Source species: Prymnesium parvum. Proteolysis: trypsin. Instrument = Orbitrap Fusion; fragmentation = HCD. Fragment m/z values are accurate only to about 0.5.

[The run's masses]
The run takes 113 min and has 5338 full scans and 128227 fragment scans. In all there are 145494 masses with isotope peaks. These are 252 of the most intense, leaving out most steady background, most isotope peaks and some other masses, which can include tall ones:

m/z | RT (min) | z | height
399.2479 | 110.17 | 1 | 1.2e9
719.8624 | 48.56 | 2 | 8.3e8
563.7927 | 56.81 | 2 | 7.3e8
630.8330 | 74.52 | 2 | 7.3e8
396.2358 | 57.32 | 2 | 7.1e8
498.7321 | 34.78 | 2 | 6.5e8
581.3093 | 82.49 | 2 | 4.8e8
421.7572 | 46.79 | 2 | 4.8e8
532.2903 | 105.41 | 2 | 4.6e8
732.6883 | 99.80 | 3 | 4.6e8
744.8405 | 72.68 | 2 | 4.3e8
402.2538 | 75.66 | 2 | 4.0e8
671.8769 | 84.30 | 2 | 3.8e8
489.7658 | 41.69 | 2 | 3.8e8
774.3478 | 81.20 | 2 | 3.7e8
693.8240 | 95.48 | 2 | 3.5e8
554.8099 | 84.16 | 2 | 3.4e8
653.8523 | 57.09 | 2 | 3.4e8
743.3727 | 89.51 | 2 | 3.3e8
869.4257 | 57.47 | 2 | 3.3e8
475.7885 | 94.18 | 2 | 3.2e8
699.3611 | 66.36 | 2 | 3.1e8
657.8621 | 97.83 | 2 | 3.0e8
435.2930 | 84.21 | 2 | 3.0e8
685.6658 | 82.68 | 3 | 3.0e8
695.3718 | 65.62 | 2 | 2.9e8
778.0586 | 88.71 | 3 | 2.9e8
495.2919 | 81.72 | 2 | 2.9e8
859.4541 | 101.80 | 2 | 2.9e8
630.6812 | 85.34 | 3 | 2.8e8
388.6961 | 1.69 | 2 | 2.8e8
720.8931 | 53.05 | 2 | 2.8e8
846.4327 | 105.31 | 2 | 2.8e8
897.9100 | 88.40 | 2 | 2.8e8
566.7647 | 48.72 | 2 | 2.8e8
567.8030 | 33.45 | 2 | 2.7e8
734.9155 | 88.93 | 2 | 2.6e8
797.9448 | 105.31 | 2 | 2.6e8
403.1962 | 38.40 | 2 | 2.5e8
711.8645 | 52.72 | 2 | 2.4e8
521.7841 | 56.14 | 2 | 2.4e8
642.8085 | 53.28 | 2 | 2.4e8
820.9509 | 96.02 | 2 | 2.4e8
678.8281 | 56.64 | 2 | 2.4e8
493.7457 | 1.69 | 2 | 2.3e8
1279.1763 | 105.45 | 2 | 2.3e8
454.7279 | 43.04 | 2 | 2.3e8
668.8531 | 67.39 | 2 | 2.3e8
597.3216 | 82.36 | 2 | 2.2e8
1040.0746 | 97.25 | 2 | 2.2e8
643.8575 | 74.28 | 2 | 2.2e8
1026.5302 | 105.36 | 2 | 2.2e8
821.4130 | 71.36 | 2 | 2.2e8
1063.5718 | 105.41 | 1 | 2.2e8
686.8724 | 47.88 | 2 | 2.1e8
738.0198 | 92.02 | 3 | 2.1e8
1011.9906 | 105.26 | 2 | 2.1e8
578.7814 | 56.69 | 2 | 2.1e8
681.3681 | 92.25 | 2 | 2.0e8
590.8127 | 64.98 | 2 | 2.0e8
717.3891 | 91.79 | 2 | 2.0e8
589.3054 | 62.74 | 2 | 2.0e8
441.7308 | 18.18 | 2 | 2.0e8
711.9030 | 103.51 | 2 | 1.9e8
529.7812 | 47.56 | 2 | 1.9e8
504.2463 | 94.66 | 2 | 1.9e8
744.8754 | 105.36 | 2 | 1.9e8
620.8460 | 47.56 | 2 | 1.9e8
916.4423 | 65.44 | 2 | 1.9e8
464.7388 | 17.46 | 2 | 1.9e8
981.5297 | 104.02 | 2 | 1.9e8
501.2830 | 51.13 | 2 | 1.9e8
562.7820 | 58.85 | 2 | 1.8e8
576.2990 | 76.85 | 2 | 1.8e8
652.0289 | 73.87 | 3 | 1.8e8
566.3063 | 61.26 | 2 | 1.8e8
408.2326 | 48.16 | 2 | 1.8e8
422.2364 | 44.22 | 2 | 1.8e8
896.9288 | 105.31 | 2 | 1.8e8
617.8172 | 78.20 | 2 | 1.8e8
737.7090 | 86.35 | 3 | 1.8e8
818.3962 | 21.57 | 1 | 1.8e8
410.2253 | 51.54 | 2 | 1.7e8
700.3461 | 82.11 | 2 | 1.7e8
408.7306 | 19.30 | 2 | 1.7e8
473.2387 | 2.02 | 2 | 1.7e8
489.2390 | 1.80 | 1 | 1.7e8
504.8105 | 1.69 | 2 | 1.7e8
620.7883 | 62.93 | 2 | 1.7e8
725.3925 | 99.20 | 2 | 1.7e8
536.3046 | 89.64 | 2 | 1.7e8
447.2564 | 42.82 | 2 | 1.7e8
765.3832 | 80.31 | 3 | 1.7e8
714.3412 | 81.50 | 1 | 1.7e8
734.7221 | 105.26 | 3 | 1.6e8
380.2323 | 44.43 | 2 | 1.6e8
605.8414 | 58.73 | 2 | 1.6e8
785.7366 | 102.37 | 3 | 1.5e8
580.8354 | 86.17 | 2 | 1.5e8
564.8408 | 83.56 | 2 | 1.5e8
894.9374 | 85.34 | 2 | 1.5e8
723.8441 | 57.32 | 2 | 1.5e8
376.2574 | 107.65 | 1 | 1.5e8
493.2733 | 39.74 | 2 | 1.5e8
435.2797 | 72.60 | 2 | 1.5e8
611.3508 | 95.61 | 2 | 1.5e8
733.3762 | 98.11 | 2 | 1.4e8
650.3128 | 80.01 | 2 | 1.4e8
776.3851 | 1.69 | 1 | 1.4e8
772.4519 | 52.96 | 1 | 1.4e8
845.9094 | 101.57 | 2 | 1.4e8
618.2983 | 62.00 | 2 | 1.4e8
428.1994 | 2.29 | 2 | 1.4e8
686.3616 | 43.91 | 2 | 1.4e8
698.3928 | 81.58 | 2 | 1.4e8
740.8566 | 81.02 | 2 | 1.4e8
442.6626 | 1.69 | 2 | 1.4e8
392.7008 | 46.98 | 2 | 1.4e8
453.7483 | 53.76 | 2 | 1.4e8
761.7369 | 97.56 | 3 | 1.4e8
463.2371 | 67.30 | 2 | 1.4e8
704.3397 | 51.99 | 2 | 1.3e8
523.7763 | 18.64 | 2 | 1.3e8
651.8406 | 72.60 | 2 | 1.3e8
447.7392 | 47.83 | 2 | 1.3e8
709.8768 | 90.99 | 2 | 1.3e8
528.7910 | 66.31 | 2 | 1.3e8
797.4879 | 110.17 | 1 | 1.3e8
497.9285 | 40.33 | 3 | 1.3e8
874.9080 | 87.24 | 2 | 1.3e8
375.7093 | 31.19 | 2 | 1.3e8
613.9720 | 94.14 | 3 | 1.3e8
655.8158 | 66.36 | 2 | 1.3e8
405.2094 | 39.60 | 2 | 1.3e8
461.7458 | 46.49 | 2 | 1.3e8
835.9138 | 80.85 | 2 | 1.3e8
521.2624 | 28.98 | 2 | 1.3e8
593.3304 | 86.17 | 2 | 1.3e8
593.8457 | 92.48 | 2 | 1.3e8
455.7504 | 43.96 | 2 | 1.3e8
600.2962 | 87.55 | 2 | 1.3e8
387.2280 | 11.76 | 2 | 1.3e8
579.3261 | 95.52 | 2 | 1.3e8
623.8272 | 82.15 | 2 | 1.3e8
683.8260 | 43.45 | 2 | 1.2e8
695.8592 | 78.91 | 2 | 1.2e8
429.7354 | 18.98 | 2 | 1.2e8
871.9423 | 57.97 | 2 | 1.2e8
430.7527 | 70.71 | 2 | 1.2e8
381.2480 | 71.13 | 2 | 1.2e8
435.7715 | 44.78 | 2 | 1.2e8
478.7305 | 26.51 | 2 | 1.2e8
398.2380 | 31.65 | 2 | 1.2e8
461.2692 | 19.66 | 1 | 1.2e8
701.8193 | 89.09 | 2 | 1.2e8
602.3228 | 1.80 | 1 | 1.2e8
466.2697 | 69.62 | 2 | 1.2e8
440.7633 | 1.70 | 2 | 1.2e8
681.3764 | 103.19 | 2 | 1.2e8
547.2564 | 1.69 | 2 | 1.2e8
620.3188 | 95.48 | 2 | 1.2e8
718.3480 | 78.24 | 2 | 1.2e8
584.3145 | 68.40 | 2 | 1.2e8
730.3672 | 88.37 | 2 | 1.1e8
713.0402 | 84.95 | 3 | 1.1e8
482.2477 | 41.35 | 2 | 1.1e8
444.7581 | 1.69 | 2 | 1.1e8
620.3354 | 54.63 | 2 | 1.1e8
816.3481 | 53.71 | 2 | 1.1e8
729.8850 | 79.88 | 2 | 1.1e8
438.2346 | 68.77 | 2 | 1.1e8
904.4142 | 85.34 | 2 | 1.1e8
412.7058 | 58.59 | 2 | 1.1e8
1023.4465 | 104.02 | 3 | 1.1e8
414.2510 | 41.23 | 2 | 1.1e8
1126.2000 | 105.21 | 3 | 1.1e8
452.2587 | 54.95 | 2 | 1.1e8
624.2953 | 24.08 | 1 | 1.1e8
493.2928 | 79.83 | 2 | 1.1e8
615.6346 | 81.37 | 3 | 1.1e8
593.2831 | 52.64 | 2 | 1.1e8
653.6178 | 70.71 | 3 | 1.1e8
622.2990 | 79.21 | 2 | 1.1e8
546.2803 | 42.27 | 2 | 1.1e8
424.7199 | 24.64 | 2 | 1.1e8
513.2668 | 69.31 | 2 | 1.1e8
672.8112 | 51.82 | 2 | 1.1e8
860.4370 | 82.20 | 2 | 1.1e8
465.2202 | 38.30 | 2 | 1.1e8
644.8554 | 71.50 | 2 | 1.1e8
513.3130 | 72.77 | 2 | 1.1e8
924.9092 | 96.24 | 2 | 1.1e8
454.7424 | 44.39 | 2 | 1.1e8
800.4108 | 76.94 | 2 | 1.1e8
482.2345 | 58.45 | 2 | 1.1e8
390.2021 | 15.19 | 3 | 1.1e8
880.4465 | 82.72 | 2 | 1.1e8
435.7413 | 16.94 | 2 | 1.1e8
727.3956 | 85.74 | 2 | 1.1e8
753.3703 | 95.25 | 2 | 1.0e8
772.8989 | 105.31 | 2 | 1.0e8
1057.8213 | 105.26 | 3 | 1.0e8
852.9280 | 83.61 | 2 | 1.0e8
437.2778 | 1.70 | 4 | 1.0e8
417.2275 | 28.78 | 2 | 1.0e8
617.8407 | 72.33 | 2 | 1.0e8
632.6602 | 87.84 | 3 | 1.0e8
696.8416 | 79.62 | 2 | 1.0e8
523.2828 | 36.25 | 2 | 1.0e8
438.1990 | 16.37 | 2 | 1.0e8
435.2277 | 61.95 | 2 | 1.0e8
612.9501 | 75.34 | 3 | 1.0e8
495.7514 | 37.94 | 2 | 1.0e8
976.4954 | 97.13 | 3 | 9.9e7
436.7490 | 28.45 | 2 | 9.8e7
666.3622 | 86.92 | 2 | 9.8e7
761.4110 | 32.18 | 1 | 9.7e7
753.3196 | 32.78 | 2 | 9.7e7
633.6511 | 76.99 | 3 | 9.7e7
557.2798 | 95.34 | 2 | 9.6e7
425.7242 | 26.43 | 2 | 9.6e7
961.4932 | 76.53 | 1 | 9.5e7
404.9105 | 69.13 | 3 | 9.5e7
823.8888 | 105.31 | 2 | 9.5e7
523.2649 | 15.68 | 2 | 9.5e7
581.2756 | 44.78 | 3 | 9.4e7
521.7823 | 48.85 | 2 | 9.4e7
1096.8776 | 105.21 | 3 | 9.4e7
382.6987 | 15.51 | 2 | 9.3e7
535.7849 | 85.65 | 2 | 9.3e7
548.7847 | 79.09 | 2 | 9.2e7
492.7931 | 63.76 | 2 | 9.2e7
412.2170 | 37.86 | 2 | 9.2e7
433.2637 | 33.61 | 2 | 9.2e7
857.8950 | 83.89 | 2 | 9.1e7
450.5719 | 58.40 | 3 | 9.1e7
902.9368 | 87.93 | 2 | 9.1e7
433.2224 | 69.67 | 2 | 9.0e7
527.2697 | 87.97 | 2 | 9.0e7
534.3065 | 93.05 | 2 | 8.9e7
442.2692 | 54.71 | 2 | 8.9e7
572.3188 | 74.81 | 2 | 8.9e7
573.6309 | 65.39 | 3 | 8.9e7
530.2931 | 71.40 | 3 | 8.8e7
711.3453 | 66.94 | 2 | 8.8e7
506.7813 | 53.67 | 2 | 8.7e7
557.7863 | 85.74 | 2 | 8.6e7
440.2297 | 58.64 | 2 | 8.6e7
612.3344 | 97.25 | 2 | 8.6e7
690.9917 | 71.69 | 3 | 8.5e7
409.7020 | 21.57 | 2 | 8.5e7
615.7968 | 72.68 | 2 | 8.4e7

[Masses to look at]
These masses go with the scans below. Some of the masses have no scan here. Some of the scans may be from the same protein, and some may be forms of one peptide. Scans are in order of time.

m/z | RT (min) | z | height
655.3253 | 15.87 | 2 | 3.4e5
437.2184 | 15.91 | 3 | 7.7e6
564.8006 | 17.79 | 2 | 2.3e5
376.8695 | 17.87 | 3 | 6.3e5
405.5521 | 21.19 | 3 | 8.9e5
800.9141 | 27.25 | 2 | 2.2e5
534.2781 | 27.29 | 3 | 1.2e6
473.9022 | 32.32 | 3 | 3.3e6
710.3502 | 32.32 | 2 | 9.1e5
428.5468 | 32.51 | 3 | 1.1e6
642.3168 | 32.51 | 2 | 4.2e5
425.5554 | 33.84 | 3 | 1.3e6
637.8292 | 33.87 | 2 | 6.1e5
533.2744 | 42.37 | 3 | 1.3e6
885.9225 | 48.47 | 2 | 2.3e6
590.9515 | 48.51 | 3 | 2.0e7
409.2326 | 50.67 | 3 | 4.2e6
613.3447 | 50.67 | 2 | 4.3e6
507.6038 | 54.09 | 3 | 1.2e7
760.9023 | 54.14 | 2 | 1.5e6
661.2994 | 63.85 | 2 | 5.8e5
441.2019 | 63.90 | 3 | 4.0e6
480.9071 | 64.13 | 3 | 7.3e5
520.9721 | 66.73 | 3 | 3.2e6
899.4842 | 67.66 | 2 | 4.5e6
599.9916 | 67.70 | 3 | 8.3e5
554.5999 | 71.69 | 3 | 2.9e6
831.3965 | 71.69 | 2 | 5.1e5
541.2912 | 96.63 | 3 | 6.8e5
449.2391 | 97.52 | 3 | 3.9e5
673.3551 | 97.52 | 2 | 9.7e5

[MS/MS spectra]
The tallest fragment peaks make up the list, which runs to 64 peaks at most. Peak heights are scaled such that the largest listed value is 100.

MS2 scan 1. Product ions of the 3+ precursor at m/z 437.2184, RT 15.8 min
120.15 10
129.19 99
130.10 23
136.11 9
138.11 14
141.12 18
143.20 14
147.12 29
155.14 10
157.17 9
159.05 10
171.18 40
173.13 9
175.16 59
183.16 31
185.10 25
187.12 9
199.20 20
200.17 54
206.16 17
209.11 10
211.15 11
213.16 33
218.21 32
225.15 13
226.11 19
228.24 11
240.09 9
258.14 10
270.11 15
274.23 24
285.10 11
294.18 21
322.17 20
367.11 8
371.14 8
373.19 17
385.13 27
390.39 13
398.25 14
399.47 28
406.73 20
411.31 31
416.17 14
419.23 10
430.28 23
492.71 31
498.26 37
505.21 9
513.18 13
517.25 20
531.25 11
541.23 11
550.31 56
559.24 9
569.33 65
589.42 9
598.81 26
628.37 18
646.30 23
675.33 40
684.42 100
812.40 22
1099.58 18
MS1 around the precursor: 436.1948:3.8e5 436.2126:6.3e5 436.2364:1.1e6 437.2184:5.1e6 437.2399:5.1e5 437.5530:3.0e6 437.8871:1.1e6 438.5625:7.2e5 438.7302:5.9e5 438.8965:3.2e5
Marked peaks:
y1-H2O: 157.17
y1: 175.16
a2: 183.16
y3++: 206.16
b2: 211.15
y2: 274.23
b7++: 371.14
b8++ or y7++: 406.73
y3: 411.31
y9++: 492.71
b5 or y4: 498.26
y10++: 550.31
y5: 569.33
y11++: 598.81
y6: 684.42
b8 or y7: 812.40
y10: 1099.58
Interpretation: LPDGDKDASHVR
Estimated probability: 0.99
Could also be: nothing close
From: Plant heme peroxidase family profile domain-containing protein (AB1Y20_001053, A0AB34K9R8)

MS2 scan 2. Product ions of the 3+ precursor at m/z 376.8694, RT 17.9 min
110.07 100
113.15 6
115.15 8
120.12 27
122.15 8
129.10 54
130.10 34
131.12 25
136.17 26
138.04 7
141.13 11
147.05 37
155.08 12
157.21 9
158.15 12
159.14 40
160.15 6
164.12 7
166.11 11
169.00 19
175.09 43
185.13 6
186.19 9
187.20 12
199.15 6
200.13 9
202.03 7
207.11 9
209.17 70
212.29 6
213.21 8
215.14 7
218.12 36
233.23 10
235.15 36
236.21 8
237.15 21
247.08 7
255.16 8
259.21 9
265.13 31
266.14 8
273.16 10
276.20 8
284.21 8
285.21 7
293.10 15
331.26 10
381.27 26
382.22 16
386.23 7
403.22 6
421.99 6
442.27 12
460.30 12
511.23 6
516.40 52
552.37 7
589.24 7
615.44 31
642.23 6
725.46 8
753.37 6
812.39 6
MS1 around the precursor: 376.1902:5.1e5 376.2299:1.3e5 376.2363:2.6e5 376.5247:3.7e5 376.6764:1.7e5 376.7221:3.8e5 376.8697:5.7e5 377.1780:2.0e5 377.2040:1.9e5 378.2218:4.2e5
Marked peaks:
y1-H2O: 129.10
b2-H2O: 141.13
y1: 147.05
b2: 159.14
y3++: 166.11
y2-H2O: 200.13
y2: 218.12
y3: 331.26
y7-NH3: 753.37
Interpretation: ASAEDRPALAK
Estimated probability: 0.99
Could also be: nothing close
From: Calmodulin (AB1Y20_010476, A0AB34INS2)

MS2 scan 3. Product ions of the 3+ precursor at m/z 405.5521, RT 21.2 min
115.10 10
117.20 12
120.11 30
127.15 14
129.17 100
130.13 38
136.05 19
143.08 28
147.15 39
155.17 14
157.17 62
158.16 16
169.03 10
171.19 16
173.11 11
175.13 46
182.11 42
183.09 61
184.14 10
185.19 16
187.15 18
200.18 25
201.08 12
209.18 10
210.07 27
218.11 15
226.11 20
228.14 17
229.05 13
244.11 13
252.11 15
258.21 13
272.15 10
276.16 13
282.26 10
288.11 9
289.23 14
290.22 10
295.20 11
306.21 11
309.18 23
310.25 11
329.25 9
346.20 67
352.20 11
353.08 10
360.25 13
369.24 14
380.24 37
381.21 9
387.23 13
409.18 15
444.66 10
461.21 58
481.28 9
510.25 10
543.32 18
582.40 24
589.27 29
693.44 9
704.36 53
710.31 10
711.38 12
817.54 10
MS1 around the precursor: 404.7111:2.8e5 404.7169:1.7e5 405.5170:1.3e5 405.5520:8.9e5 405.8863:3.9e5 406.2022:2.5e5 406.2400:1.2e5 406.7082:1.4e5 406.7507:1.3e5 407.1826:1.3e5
Marked peaks:
y1-H2O: 157.17
y1: 175.13
a2: 200.18
b2: 228.14
y2-NH3: 272.15
y2: 289.23
y5++: 295.20
b3-H2O: 309.18
y3: 346.20
b4-H2O: 380.24
y7++: 409.18
y8++: 444.66
y4: 461.21
y5: 589.27
y6: 704.36
Interpretation: QVVAIDKDGNR
Estimated probability: 0.99
Could also be: nothing close
From: AAA+ ATPase domain-containing protein (AB1Y20_006266, A0AB34J1D8)

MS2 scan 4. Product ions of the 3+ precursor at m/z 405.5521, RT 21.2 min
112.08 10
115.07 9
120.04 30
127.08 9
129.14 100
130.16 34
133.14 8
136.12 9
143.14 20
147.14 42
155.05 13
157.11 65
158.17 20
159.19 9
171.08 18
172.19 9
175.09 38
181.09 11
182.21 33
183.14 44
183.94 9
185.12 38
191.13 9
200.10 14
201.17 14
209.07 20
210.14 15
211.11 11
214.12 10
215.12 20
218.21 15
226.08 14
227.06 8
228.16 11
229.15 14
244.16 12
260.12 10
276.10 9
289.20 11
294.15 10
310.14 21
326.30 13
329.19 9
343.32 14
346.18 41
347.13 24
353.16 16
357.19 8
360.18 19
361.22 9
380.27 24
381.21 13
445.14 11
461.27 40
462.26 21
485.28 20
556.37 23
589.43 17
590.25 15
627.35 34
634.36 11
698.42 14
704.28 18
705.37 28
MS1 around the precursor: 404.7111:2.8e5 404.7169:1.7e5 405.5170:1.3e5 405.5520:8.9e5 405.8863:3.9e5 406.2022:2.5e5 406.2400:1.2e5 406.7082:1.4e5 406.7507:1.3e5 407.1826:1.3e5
The same precursor as scan 3 and at about the same time. The peaks in common include that scan's b2, y1, y2, y3, y4, y5 and y6.
Marked peaks:
y1-H2O: 157.11
y1: 175.09
b2: 228.16
y2: 289.20
y3: 346.18
b4-H2O: 380.27
y4: 461.27
y5: 589.43
y6: 704.28
Interpretation: QVVAIDKDGNR
Estimated probability: 0.99
Could also be: nothing close
From: AAA+ ATPase domain-containing protein (AB1Y20_006266, A0AB34J1D8)

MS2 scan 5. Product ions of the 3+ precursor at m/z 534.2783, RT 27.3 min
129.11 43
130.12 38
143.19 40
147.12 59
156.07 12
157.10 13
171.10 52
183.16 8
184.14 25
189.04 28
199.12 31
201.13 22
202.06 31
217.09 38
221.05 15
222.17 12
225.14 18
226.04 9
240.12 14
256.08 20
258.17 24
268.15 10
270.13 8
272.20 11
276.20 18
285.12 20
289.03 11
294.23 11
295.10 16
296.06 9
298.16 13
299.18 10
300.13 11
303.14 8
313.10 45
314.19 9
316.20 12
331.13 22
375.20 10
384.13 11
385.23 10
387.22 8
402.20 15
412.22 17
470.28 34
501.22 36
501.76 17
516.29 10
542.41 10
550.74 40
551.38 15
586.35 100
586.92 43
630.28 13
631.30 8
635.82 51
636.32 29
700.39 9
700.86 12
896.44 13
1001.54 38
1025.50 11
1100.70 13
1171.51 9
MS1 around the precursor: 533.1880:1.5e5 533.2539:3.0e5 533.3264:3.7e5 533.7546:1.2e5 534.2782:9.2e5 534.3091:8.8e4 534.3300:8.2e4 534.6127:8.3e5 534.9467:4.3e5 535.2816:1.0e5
Marked peaks:
y1-H2O: 129.11
y1: 147.12
b3-H2O: 184.14
b3: 202.06
y2-H2O: 258.17
y2: 276.20
a4: 303.14
b4-H2O: 313.10
b4: 331.13
y3: 375.20
a5: 402.20
b5-H2O: 412.22
y9++: 501.76
y5-NH3: 516.29
y10++: 550.74
y11++: 586.35
y6: 630.28
y12++: 635.82
y13++: 700.86
y9: 1001.54
y10: 1100.70
y11: 1171.51
Interpretation: GGSEVAVTNRPGTVEK
Estimated probability: 0.99
Could also be: nothing close
From: NAD-dependent epimerase/dehydratase domain-containing protein (AB1Y20_022129, A0AB34JHW8)

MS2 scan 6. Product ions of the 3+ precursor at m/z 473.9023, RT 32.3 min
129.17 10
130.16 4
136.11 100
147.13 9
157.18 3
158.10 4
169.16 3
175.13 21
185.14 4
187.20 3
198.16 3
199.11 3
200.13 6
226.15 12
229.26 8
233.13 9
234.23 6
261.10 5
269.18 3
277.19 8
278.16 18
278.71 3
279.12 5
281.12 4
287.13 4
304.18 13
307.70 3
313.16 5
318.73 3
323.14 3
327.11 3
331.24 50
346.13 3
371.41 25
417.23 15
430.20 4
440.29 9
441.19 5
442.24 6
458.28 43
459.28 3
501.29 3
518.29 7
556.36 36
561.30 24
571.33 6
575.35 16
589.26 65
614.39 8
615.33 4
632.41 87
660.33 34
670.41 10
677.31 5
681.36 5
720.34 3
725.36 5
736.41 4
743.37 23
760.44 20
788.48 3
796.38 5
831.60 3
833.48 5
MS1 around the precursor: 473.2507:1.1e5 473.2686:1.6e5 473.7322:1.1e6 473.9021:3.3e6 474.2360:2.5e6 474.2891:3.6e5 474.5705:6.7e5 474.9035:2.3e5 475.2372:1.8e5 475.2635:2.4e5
Marked peaks:
a1: 129.17
y1-H2O: 157.18
y1-NH3: 158.10
y1: 175.13
y2-NH3: 287.13
y2: 304.18
y3: 417.23
b4-H2O: 440.29
b4: 458.28
b4 isotope: 459.28
y4-NH3: 501.29
y4: 518.29
a5: 561.30
b5-H2O: 571.33
y5: 575.35
b5: 589.26
b12-H2O++ or y6-H2O: 614.39
y6 or y12++: 632.41
b6: 660.33
y7-NH3: 743.37
y7: 760.44
b7: 788.48
y8: 831.60
Interpretation: RVDSMAQGGTLER
Estimated probability: 0.99
Could also be: nothing close
From: Uncharacterized protein (AB1Y20_002715, A0AB34JBS3)

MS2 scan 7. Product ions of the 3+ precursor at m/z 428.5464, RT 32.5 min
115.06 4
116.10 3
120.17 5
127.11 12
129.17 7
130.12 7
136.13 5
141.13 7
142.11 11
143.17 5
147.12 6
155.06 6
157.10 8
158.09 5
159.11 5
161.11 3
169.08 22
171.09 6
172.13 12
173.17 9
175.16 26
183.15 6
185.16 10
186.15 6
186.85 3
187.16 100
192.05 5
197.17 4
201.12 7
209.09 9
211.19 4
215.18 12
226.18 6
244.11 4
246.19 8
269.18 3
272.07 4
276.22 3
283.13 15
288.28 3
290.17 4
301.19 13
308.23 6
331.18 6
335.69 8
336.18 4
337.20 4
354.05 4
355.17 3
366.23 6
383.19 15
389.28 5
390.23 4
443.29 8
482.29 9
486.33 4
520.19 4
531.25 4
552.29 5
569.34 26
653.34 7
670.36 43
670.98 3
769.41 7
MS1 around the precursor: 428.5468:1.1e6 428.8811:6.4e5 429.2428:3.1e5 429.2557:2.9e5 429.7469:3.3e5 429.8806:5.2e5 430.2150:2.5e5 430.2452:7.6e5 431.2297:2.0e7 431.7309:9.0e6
Marked peaks:
y1-H2O: 157.10
y1: 175.16
a2: 187.16
b2: 215.18
y2: 246.19
y6++: 335.69
y3-NH3: 366.23
y3: 383.19
y4: 482.29
y5-NH3: 552.29
y5: 569.34
y6: 670.36
y7: 769.41
Interpretation: DVEGNVTSVHAR
Estimated probability: 0.99
Could also be: nothing close
From: glutamate--tRNA ligase (AB1Y20_018074, A0AB34JQQ0)

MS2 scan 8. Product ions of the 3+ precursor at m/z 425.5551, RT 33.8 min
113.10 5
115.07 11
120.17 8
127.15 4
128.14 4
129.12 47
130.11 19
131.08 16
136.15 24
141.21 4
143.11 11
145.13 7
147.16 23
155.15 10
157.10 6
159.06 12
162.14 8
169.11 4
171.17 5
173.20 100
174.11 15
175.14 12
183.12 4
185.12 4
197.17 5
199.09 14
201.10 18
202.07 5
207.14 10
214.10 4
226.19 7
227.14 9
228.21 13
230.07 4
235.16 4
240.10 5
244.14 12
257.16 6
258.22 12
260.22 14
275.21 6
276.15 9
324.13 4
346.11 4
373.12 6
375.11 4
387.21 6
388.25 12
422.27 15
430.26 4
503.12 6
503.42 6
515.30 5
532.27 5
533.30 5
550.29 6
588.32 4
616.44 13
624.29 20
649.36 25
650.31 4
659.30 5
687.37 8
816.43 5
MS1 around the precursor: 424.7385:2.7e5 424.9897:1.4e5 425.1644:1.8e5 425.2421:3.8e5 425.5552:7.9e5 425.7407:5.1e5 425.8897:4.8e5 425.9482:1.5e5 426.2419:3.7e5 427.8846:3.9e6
Marked peaks:
y1-H2O: 129.12
y1: 147.16
b2: 159.06
y2: 260.22
y4: 388.25
y5: 503.42
b6: 588.32
y6: 616.44
b7: 659.30
y7: 687.37
y8: 816.43
Interpretation: ASGDKEALDGALK
Estimated probability: 0.99
Could also be: nothing close
From: glutamate--tRNA ligase (AB1Y20_018074, A0AB34JQQ0)

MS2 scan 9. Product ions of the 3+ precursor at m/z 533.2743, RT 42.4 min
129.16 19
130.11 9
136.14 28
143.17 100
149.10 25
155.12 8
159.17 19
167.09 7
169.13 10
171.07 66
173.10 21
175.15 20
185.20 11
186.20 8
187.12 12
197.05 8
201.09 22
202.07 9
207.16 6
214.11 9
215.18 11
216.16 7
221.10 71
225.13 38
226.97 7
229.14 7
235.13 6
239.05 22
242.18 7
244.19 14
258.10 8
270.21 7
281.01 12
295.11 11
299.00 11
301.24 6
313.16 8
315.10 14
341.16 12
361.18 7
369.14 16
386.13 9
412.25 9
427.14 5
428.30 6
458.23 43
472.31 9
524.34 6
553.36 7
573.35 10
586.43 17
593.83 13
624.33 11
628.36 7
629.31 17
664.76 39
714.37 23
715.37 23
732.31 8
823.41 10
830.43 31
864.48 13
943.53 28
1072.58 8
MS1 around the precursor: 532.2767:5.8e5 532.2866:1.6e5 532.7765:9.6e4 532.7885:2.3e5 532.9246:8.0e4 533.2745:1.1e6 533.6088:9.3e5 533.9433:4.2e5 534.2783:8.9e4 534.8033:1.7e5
Marked peaks:
a2: 143.17
b2: 171.07
y1: 175.15
a3: 242.18
b3: 270.21
a4: 313.16
b4: 341.16
y3: 361.18
b5: 412.25
y4: 458.23
y8++: 472.31
y5: 586.43
y10++: 593.83
y11++: 629.31
y12++: 664.76
y13++: 714.37
y6: 715.37
y7: 830.43
y8: 943.53
y9: 1072.58
Interpretation: AVVAANELDEKPGER
Estimated probability: 0.99
Could also be: nothing close
From: Phosphoglycolate phosphatase (AB1Y20_006608, A0AB34IXV8)

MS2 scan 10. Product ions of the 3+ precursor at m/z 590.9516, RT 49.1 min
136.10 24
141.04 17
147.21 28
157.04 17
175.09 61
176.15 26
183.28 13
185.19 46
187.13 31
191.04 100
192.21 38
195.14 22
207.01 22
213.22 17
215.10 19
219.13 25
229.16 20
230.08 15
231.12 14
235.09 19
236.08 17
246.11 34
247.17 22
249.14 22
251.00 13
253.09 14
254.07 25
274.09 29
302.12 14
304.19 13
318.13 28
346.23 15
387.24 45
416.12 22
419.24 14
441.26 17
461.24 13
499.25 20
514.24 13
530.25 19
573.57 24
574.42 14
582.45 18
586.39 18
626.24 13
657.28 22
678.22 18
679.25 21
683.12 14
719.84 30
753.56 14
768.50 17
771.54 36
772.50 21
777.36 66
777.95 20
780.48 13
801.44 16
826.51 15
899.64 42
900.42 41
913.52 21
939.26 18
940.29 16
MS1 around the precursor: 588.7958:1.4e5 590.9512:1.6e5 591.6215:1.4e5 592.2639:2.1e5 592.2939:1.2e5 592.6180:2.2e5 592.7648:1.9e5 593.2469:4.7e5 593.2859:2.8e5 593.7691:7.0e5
Marked peaks:
y1: 175.09
a2: 191.04
b2: 219.13
y2-NH3: 229.16
y2: 246.11
y4: 416.12
y6: 586.39
y13++: 626.24
y7: 657.28
b14++: 678.22
y15++: 719.84
y8: 771.54
y8 isotope: 772.50
y16++: 777.36
y10: 899.64
Interpretation: FADGESQHGANAGLGIAR
Estimated probability: 0.99
Could also be: nothing close
From: Plant heme peroxidase family profile domain-containing protein (AB1Y20_001053, A0AB34K9R8)

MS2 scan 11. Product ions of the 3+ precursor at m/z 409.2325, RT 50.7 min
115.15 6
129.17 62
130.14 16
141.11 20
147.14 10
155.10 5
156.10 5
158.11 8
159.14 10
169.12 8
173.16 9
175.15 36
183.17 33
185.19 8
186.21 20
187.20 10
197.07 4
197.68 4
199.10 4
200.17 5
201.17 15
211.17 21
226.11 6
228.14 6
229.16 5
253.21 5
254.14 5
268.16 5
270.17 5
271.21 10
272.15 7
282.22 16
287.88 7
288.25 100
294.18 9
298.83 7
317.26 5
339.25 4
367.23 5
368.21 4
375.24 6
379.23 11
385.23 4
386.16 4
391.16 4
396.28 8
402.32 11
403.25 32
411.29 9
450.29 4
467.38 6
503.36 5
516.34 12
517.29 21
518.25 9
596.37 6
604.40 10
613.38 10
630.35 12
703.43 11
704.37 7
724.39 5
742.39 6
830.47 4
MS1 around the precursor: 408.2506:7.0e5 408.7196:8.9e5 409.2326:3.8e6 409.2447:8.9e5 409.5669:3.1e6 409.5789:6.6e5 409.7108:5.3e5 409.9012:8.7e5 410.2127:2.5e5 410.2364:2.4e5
Marked peaks:
a2 or y1-NH3: 158.11
b2-NH3: 169.12
y1: 175.15
b2: 186.21
y2-H2O: 270.17
y2-NH3: 271.21
y2: 288.25
b6++: 298.83
b4-NH3: 379.23
y3-H2O: 385.23
b4: 396.28
y3: 403.25
b5-NH3: 450.29
b5: 467.38
y4: 516.34
b10-H2O++: 517.29
b6: 596.37
y5-NH3: 613.38
y5: 630.35
y6-NH3: 742.39
y7: 830.47
Interpretation: GKPLAENLDLR
Estimated probability: 0.99
Could also be: nothing close
From: AAA+ ATPase domain-containing protein (AB1Y20_006266, A0AB34J1D8)

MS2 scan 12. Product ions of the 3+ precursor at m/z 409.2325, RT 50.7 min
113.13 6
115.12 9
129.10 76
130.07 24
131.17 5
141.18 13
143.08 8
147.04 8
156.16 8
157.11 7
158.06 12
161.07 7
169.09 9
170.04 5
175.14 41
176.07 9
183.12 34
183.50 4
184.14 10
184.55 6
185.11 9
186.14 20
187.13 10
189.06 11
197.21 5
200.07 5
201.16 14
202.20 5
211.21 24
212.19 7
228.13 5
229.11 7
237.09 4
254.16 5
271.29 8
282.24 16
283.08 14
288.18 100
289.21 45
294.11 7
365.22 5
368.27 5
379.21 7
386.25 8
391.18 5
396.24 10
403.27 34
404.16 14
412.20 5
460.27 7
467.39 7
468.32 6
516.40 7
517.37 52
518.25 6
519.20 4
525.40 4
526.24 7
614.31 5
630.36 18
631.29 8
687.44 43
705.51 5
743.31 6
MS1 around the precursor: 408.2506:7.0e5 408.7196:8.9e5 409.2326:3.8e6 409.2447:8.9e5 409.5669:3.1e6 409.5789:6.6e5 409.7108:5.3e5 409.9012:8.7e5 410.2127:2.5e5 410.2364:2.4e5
The same precursor as scan 11 and at about the same time. The peaks in common include scan 11's b2, b4, b5, y1, y2, y3, y4 and y5.
Marked peaks:
y1-NH3 or a2: 158.06
b2-NH3: 169.09
y1: 175.14
b2: 186.14
y2: 288.18
b4-NH3: 379.21
y3-NH3: 386.25
b4: 396.24
y3: 403.27
b8++: 412.20
b5: 467.39
y4: 516.40
b10-H2O++: 517.37
y5: 630.36
y5 isotope: 631.29
Interpretation: GKPLAENLDLR
Estimated probability: 0.99
Could also be: nothing close
From: AAA+ ATPase domain-containing protein (AB1Y20_006266, A0AB34J1D8)

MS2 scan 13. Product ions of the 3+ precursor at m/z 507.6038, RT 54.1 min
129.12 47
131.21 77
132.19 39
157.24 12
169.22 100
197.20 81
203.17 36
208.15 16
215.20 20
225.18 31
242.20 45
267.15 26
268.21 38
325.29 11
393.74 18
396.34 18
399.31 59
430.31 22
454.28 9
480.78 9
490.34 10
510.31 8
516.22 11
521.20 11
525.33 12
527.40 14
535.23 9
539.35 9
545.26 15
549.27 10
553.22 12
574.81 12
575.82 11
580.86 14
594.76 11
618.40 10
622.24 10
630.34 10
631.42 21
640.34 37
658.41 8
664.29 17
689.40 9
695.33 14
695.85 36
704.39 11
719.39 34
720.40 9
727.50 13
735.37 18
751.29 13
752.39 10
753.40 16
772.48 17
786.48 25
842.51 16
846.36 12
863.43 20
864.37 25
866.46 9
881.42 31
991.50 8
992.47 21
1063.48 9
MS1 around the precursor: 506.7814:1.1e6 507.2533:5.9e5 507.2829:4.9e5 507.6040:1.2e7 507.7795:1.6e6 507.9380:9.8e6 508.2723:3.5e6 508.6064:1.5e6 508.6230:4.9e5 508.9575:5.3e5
Marked peaks:
y2: 203.17
b2-NH3: 225.18
b2: 242.20
y4: 399.31
y9++: 490.34
y5: 527.40
y12++ or y6: 640.34
b13++: 695.85
y13++: 704.39
y7: 727.50
y8: 842.51
b8-H2O: 863.43
b8: 881.42
Interpretation: LQENGHDSLKPVAI
Estimated probability: 0.99
Could also be: nothing close
From: Plant heme peroxidase family profile domain-containing protein (AB1Y20_001053, A0AB34K9R8)

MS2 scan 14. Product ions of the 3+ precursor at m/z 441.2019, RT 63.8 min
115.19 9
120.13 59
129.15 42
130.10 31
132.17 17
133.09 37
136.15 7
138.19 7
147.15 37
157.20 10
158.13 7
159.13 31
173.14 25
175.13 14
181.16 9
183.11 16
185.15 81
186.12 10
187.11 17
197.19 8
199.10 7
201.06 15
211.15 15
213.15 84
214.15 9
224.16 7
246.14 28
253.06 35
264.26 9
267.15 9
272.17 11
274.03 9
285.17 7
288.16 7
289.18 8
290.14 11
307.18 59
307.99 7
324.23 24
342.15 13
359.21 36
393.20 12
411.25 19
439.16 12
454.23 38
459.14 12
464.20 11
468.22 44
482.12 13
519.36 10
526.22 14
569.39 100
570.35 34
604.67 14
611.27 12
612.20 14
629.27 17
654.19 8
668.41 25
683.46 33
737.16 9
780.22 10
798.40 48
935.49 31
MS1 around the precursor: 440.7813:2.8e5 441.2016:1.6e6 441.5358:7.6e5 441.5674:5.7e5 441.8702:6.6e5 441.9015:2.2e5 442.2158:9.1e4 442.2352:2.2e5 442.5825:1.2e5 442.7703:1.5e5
Marked peaks:
imm F: 120.13
y1-H2O: 129.15
y1: 147.15
imm W: 159.13
a2: 173.14
b2-H2O: 183.11
b2: 201.06
y2-H2O: 289.18
y2-NH3: 290.14
y2: 307.18
y6++: 342.15
a3: 359.21
y3: 454.23
y8++: 468.22
y10++: 604.67
y5: 612.20
y6: 683.46
y7: 798.40
y8: 935.49
Interpretation: LSWHDAGTFC[+57.0215]K
Estimated probability: 0.99
Could also be: nothing close
From: Plant heme peroxidase family profile domain-containing protein (AB1Y20_001053, A0AB34K9R8)

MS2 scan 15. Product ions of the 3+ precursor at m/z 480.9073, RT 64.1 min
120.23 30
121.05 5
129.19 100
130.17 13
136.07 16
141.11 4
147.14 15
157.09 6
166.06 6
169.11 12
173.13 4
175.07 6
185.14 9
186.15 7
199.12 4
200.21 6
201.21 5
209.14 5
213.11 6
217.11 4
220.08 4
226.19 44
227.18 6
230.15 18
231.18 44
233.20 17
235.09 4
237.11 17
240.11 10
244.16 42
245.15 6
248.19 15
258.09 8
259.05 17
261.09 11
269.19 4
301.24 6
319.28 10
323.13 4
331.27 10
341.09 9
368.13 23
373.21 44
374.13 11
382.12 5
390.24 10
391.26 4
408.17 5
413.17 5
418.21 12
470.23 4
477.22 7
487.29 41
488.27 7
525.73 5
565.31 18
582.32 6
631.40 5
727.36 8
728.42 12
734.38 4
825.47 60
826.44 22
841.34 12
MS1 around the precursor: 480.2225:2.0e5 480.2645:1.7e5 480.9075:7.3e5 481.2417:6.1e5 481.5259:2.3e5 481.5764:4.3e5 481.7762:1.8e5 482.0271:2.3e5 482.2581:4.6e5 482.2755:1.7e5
Marked peaks:
imm F: 120.23
y1-H2O: 129.19
imm Y: 136.07
y1: 147.14
y2-H2O: 226.19
y2: 244.16
a2: 248.19
b2-H2O: 258.09
b2-NH3: 259.05
y3: 331.27
b3-H2O: 373.21
y7++: 413.17
y4: 418.21
b4-H2O: 470.23
y8++: 477.22
y9++: 525.73
y5: 565.31
y6: 728.42
y7: 825.47
y7 isotope: 826.44
Interpretation: QFDPKPYFSSPK
Estimated probability: 0.99
Could also be: nothing close
From: 3-oxoacyl-[acyl-carrier-protein] synthase (AB1Y20_011575, A0AB34IGA7)

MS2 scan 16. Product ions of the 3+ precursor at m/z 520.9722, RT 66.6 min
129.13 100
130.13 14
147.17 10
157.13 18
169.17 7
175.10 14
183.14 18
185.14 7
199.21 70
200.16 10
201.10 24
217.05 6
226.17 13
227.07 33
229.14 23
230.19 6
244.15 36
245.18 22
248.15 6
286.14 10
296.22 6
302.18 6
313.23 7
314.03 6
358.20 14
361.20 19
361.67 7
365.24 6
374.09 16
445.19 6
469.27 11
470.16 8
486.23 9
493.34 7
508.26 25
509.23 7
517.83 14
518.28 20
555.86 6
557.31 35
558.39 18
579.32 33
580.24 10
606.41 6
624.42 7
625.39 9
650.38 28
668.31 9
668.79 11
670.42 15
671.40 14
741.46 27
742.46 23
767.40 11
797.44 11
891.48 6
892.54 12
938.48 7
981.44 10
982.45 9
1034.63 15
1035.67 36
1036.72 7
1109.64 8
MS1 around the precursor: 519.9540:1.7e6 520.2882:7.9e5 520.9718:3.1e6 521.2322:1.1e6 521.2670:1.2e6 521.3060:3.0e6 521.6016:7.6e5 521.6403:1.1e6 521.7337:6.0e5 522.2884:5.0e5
Marked peaks:
y1-H2O: 129.13
y1: 147.17
a2: 201.10
y2-H2O: 226.17
b2: 229.14
y2: 244.15
b3: 286.14
y3: 358.20
b7++: 361.20
y9++ or y4-NH3: 469.27
y4: 486.23
y10++: 518.28
y5: 557.31
b6-H2O: 606.41
b6: 624.42
b13-H2O++: 650.38
y6: 670.42
y7: 741.46
b9: 891.48
y10: 1034.63
Interpretation: LDGLKPPVALAQNPK
Estimated probability: 0.99
Could also be: nothing close
From: Cytidyltransferase-like domain-containing protein (AB1Y20_010637, A0AB34IRM1)

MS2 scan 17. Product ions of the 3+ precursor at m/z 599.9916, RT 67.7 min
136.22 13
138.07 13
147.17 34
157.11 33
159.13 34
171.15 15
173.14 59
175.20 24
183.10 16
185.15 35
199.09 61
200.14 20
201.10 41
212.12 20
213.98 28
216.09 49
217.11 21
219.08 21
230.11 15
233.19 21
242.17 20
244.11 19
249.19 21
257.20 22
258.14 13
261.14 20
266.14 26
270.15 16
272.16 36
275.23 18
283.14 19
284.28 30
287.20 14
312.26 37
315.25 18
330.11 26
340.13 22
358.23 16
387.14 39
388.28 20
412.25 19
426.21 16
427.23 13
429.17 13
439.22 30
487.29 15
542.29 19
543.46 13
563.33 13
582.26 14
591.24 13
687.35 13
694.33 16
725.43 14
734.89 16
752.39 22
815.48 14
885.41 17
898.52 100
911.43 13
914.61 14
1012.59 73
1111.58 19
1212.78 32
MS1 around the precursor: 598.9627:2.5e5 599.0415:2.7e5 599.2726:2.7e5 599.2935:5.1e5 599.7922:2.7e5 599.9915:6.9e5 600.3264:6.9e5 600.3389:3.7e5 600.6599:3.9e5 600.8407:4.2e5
Marked peaks:
y2++: 138.07
y1: 147.17
b2-H2O: 199.09
y2-H2O: 257.20
y2: 275.23
b3-H2O: 312.26
b3: 330.11
b4: 387.14
y4: 487.29
y6 or b7: 687.35
y14++: 734.89
y8: 898.52
y9: 1012.59
b11 or y10: 1111.58
y11: 1212.78
Interpretation: [+42.0106]-SSLGAQTVNPNAEVLKK
Estimated probability: 0.99
Could also be: nothing close
From: T-complex protein 1 subunit zeta (AB1Y20_017140, A0AB34I864)

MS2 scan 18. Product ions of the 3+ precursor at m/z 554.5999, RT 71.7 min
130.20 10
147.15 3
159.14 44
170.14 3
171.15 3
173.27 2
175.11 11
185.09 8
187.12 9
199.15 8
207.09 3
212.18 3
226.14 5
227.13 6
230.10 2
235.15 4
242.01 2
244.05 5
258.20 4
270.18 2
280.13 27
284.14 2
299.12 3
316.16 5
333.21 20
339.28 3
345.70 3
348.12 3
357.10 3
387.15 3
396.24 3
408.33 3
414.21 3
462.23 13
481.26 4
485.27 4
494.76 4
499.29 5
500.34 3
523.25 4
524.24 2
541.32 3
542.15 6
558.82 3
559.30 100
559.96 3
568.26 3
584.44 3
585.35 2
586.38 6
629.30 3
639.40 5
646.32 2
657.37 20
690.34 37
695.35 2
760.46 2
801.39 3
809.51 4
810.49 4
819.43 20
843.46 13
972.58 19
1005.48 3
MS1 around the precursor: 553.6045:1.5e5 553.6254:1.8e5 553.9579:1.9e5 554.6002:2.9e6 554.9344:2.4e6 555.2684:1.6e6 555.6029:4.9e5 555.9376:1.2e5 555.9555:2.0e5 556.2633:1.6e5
Marked peaks:
imm W: 159.14
y1: 175.11
b2-H2O: 226.14
b2-NH3: 227.13
y2-H2O: 258.20
y5++: 280.13
y3-NH3: 316.16
y3: 333.21
b4-H2O: 396.24
b4: 414.21
y4: 462.23
b5: 485.27
y5-H2O: 541.32
y5: 559.30
b6: 586.38
b7-H2O: 639.40
b7: 657.37
y6: 690.34
y7-H2O: 801.39
y7: 819.43
b8: 843.46
b9: 972.58
y8: 1005.48
Interpretation: DKLGATAWEMPEGTR
Estimated probability: 0.99
Could also be: nothing close
From: AAA+ ATPase domain-containing protein (AB1Y20_006266, A0AB34J1D8)

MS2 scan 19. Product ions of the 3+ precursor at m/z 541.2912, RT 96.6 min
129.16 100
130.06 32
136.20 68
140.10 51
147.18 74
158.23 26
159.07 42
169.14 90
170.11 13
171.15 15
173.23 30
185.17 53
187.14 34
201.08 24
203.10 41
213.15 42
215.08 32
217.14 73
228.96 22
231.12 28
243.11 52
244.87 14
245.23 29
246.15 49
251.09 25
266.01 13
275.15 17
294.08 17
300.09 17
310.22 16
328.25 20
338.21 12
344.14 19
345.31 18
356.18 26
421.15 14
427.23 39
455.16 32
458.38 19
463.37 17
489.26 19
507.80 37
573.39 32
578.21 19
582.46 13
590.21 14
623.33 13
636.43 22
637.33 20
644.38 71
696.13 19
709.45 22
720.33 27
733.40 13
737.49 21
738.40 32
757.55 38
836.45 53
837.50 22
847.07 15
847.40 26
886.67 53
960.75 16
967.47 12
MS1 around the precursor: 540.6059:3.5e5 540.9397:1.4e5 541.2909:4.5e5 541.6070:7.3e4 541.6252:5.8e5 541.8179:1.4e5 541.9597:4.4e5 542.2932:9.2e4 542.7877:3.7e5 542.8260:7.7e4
Marked peaks:
y1-H2O: 129.16
imm Y: 136.20
y1: 147.18
y3++: 173.23
a2: 203.10
b2-H2O: 213.15
b2: 231.12
y2: 246.15
y3-NH3: 328.25
y3: 345.31
b4-H2O: 427.23
y4: 458.38
y9++: 507.80
y5: 573.39
b5-H2O: 590.21
y6: 644.38
b13++: 738.40
y7: 757.55
b7-H2O: 847.40
y8: 886.67
Interpretation: ETVDYKELADLVVK
Estimated probability: 0.99
Could also be: nothing close
From: AAA+ ATPase domain-containing protein (AB1Y20_006266, A0AB34J1D8)

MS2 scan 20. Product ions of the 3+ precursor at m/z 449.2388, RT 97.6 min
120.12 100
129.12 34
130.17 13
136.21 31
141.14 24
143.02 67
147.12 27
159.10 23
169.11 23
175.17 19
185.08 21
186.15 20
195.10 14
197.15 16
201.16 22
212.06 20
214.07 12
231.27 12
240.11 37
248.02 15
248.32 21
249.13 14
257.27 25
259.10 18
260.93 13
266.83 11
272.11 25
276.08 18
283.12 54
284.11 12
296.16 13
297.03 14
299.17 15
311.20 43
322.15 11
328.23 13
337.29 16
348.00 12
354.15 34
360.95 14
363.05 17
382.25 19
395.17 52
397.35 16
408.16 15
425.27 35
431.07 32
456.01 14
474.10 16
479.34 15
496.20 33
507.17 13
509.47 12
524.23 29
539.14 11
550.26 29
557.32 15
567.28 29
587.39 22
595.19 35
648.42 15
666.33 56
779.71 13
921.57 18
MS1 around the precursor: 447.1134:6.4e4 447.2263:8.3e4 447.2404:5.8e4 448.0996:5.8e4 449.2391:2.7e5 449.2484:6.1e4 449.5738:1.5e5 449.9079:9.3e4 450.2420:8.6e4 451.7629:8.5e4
Marked peaks:
imm F: 120.12
y1-H2O: 129.12
b2: 143.02
y1: 147.12
b3-NH3: 240.11
y2: 248.02
b4: 354.15
y3: 395.17
b5-NH3: 408.16
b5: 425.27
b6: 496.20
y4-NH3: 507.17
y4: 524.23
b12++ or b7-NH3: 550.26
b7: 567.28
y5: 595.19
y6: 666.33
y9: 921.57
Interpretation: AANPAAALAAEFTK
Estimated probability: 0.99
Could also be: nothing close
From: UMP-CMP kinase (AB1Y20_000184, A0AB34K458)

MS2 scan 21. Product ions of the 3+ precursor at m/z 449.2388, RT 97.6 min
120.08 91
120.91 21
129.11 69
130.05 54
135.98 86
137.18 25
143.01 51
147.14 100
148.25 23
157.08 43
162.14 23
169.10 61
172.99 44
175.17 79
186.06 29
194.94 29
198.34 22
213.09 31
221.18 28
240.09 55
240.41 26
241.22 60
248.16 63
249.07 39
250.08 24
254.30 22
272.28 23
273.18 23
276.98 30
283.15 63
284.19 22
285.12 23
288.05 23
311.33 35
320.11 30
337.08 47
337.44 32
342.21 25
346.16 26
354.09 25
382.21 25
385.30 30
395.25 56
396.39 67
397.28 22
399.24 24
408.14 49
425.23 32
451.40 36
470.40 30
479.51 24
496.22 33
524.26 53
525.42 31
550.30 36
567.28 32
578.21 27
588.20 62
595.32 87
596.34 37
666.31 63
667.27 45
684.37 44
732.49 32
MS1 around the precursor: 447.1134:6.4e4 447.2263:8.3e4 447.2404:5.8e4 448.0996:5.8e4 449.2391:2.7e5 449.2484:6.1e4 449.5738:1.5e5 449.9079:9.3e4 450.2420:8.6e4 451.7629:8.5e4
Same precursor as scan 20 and at about the same time. Shared peaks include that scan's b6, b7, y1, y2, y3, y4, y5 and y6.
Marked peaks:
imm F: 120.08
b2: 143.01
y1: 147.14
y3++: 198.34
y2: 248.16
b4: 354.09
y3: 395.25
b5: 425.23
b6: 496.22
y4: 524.26
b7: 567.28
y5: 595.32
y5 isotope: 596.34
y6: 666.31
Interpretation: AANPAAALAAEFTK
Estimated probability: 0.98
Could also be: nothing close
From: UMP-CMP kinase (AB1Y20_000184, A0AB34K458)

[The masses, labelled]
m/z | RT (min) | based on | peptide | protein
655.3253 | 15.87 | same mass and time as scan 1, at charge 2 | LPDGDKDASHVR | Plant heme peroxidase family profile domain-containing protein (A0AB34K9R8)
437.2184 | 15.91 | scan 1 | LPDGDKDASHVR | Plant heme peroxidase family profile domain-containing protein (A0AB34K9R8)
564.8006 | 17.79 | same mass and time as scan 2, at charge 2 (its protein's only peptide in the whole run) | ASAEDRPALAK | Calmodulin (A0AB34INS2) (rests on one peptide)
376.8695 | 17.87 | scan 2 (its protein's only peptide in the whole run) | ASAEDRPALAK | Calmodulin (A0AB34INS2) (rests on one peptide)
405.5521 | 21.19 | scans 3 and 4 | QVVAIDKDGNR | AAA+ ATPase domain-containing protein (A0AB34J1D8)
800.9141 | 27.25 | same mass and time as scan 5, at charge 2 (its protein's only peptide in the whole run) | GGSEVAVTNRPGTVEK | NAD-dependent epimerase/dehydratase domain-containing protein (A0AB34JHW8) (rests on one peptide)
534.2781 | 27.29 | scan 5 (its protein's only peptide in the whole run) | GGSEVAVTNRPGTVEK | NAD-dependent epimerase/dehydratase domain-containing protein (A0AB34JHW8) (rests on one peptide)
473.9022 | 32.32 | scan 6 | RVDSMAQGGTLER | Uncharacterized protein (A0AB34JBS3)
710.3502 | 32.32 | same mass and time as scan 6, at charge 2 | RVDSMAQGGTLER | Uncharacterized protein (A0AB34JBS3)
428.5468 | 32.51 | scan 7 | DVEGNVTSVHAR | glutamate--tRNA ligase (A0AB34JQQ0)
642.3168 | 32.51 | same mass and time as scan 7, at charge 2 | DVEGNVTSVHAR | glutamate--tRNA ligase (A0AB34JQQ0)
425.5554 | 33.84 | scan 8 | ASGDKEALDGALK | glutamate--tRNA ligase (A0AB34JQQ0)
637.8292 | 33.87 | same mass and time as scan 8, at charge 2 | ASGDKEALDGALK | glutamate--tRNA ligase (A0AB34JQQ0)
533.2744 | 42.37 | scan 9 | AVVAANELDEKPGER | Phosphoglycolate phosphatase (A0AB34IXV8)
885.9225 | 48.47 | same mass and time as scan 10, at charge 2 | FADGESQHGANAGLGIAR | Plant heme peroxidase family profile domain-containing protein (A0AB34K9R8)
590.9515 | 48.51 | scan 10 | FADGESQHGANAGLGIAR | Plant heme peroxidase family profile domain-containing protein (A0AB34K9R8)
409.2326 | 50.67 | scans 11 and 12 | GKPLAENLDLR | AAA+ ATPase domain-containing protein (A0AB34J1D8)
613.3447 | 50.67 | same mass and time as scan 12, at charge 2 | GKPLAENLDLR | AAA+ ATPase domain-containing protein (A0AB34J1D8)
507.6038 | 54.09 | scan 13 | LQENGHDSLKPVAI | Plant heme peroxidase family profile domain-containing protein (A0AB34K9R8)
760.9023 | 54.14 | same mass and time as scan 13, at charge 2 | LQENGHDSLKPVAI | Plant heme peroxidase family profile domain-containing protein (A0AB34K9R8)
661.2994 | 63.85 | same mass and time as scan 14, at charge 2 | LSWHDAGTFC[+57.0215]K | Plant heme peroxidase family profile domain-containing protein (A0AB34K9R8)
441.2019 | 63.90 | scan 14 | LSWHDAGTFC[+57.0215]K | Plant heme peroxidase family profile domain-containing protein (A0AB34K9R8)
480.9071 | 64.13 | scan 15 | QFDPKPYFSSPK | 3-oxoacyl-[acyl-carrier-protein] synthase (A0AB34IGA7)
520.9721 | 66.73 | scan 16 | LDGLKPPVALAQNPK | Cytidyltransferase-like domain-containing protein (A0AB34IRM1)
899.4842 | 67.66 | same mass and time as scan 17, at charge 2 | [+42.0106]-SSLGAQTVNPNAEVLKK | T-complex protein 1 subunit zeta (A0AB34I864)
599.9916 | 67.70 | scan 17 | [+42.0106]-SSLGAQTVNPNAEVLKK | T-complex protein 1 subunit zeta (A0AB34I864)
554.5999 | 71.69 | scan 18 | DKLGATAWEMPEGTR | AAA+ ATPase domain-containing protein (A0AB34J1D8)
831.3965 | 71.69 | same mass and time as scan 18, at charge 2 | DKLGATAWEMPEGTR | AAA+ ATPase domain-containing protein (A0AB34J1D8)
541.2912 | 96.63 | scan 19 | ETVDYKELADLVVK | AAA+ ATPase domain-containing protein (A0AB34J1D8)
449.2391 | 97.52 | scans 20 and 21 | AANPAAALAAEFTK | UMP-CMP kinase (A0AB34K458)
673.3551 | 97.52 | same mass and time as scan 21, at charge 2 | AANPAAALAAEFTK | UMP-CMP kinase (A0AB34K458)

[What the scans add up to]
- Scans 1, 10, 13 and 14: 4 peptides of Plant heme peroxidase family profile domain-containing protein (AB1Y20_001053, A0AB34K9R8). These scans cover residues 61-71, 90-107, 163-174 and 290-303 of its 303 residues.
- Scans 3, 4, 11, 12, 18 and 19: 4 peptides of AAA+ ATPase domain-containing protein (AB1Y20_006266, A0AB34J1D8). These scans cover residues 94-104, 388-398, 567-581 and 633-646 of its 667 residues.
- Scans 7 and 8: 2 peptides of glutamate--tRNA ligase (AB1Y20_018074, A0AB34JQQ0). These scans cover residues 22-34 and 754-765 of its 878 residues.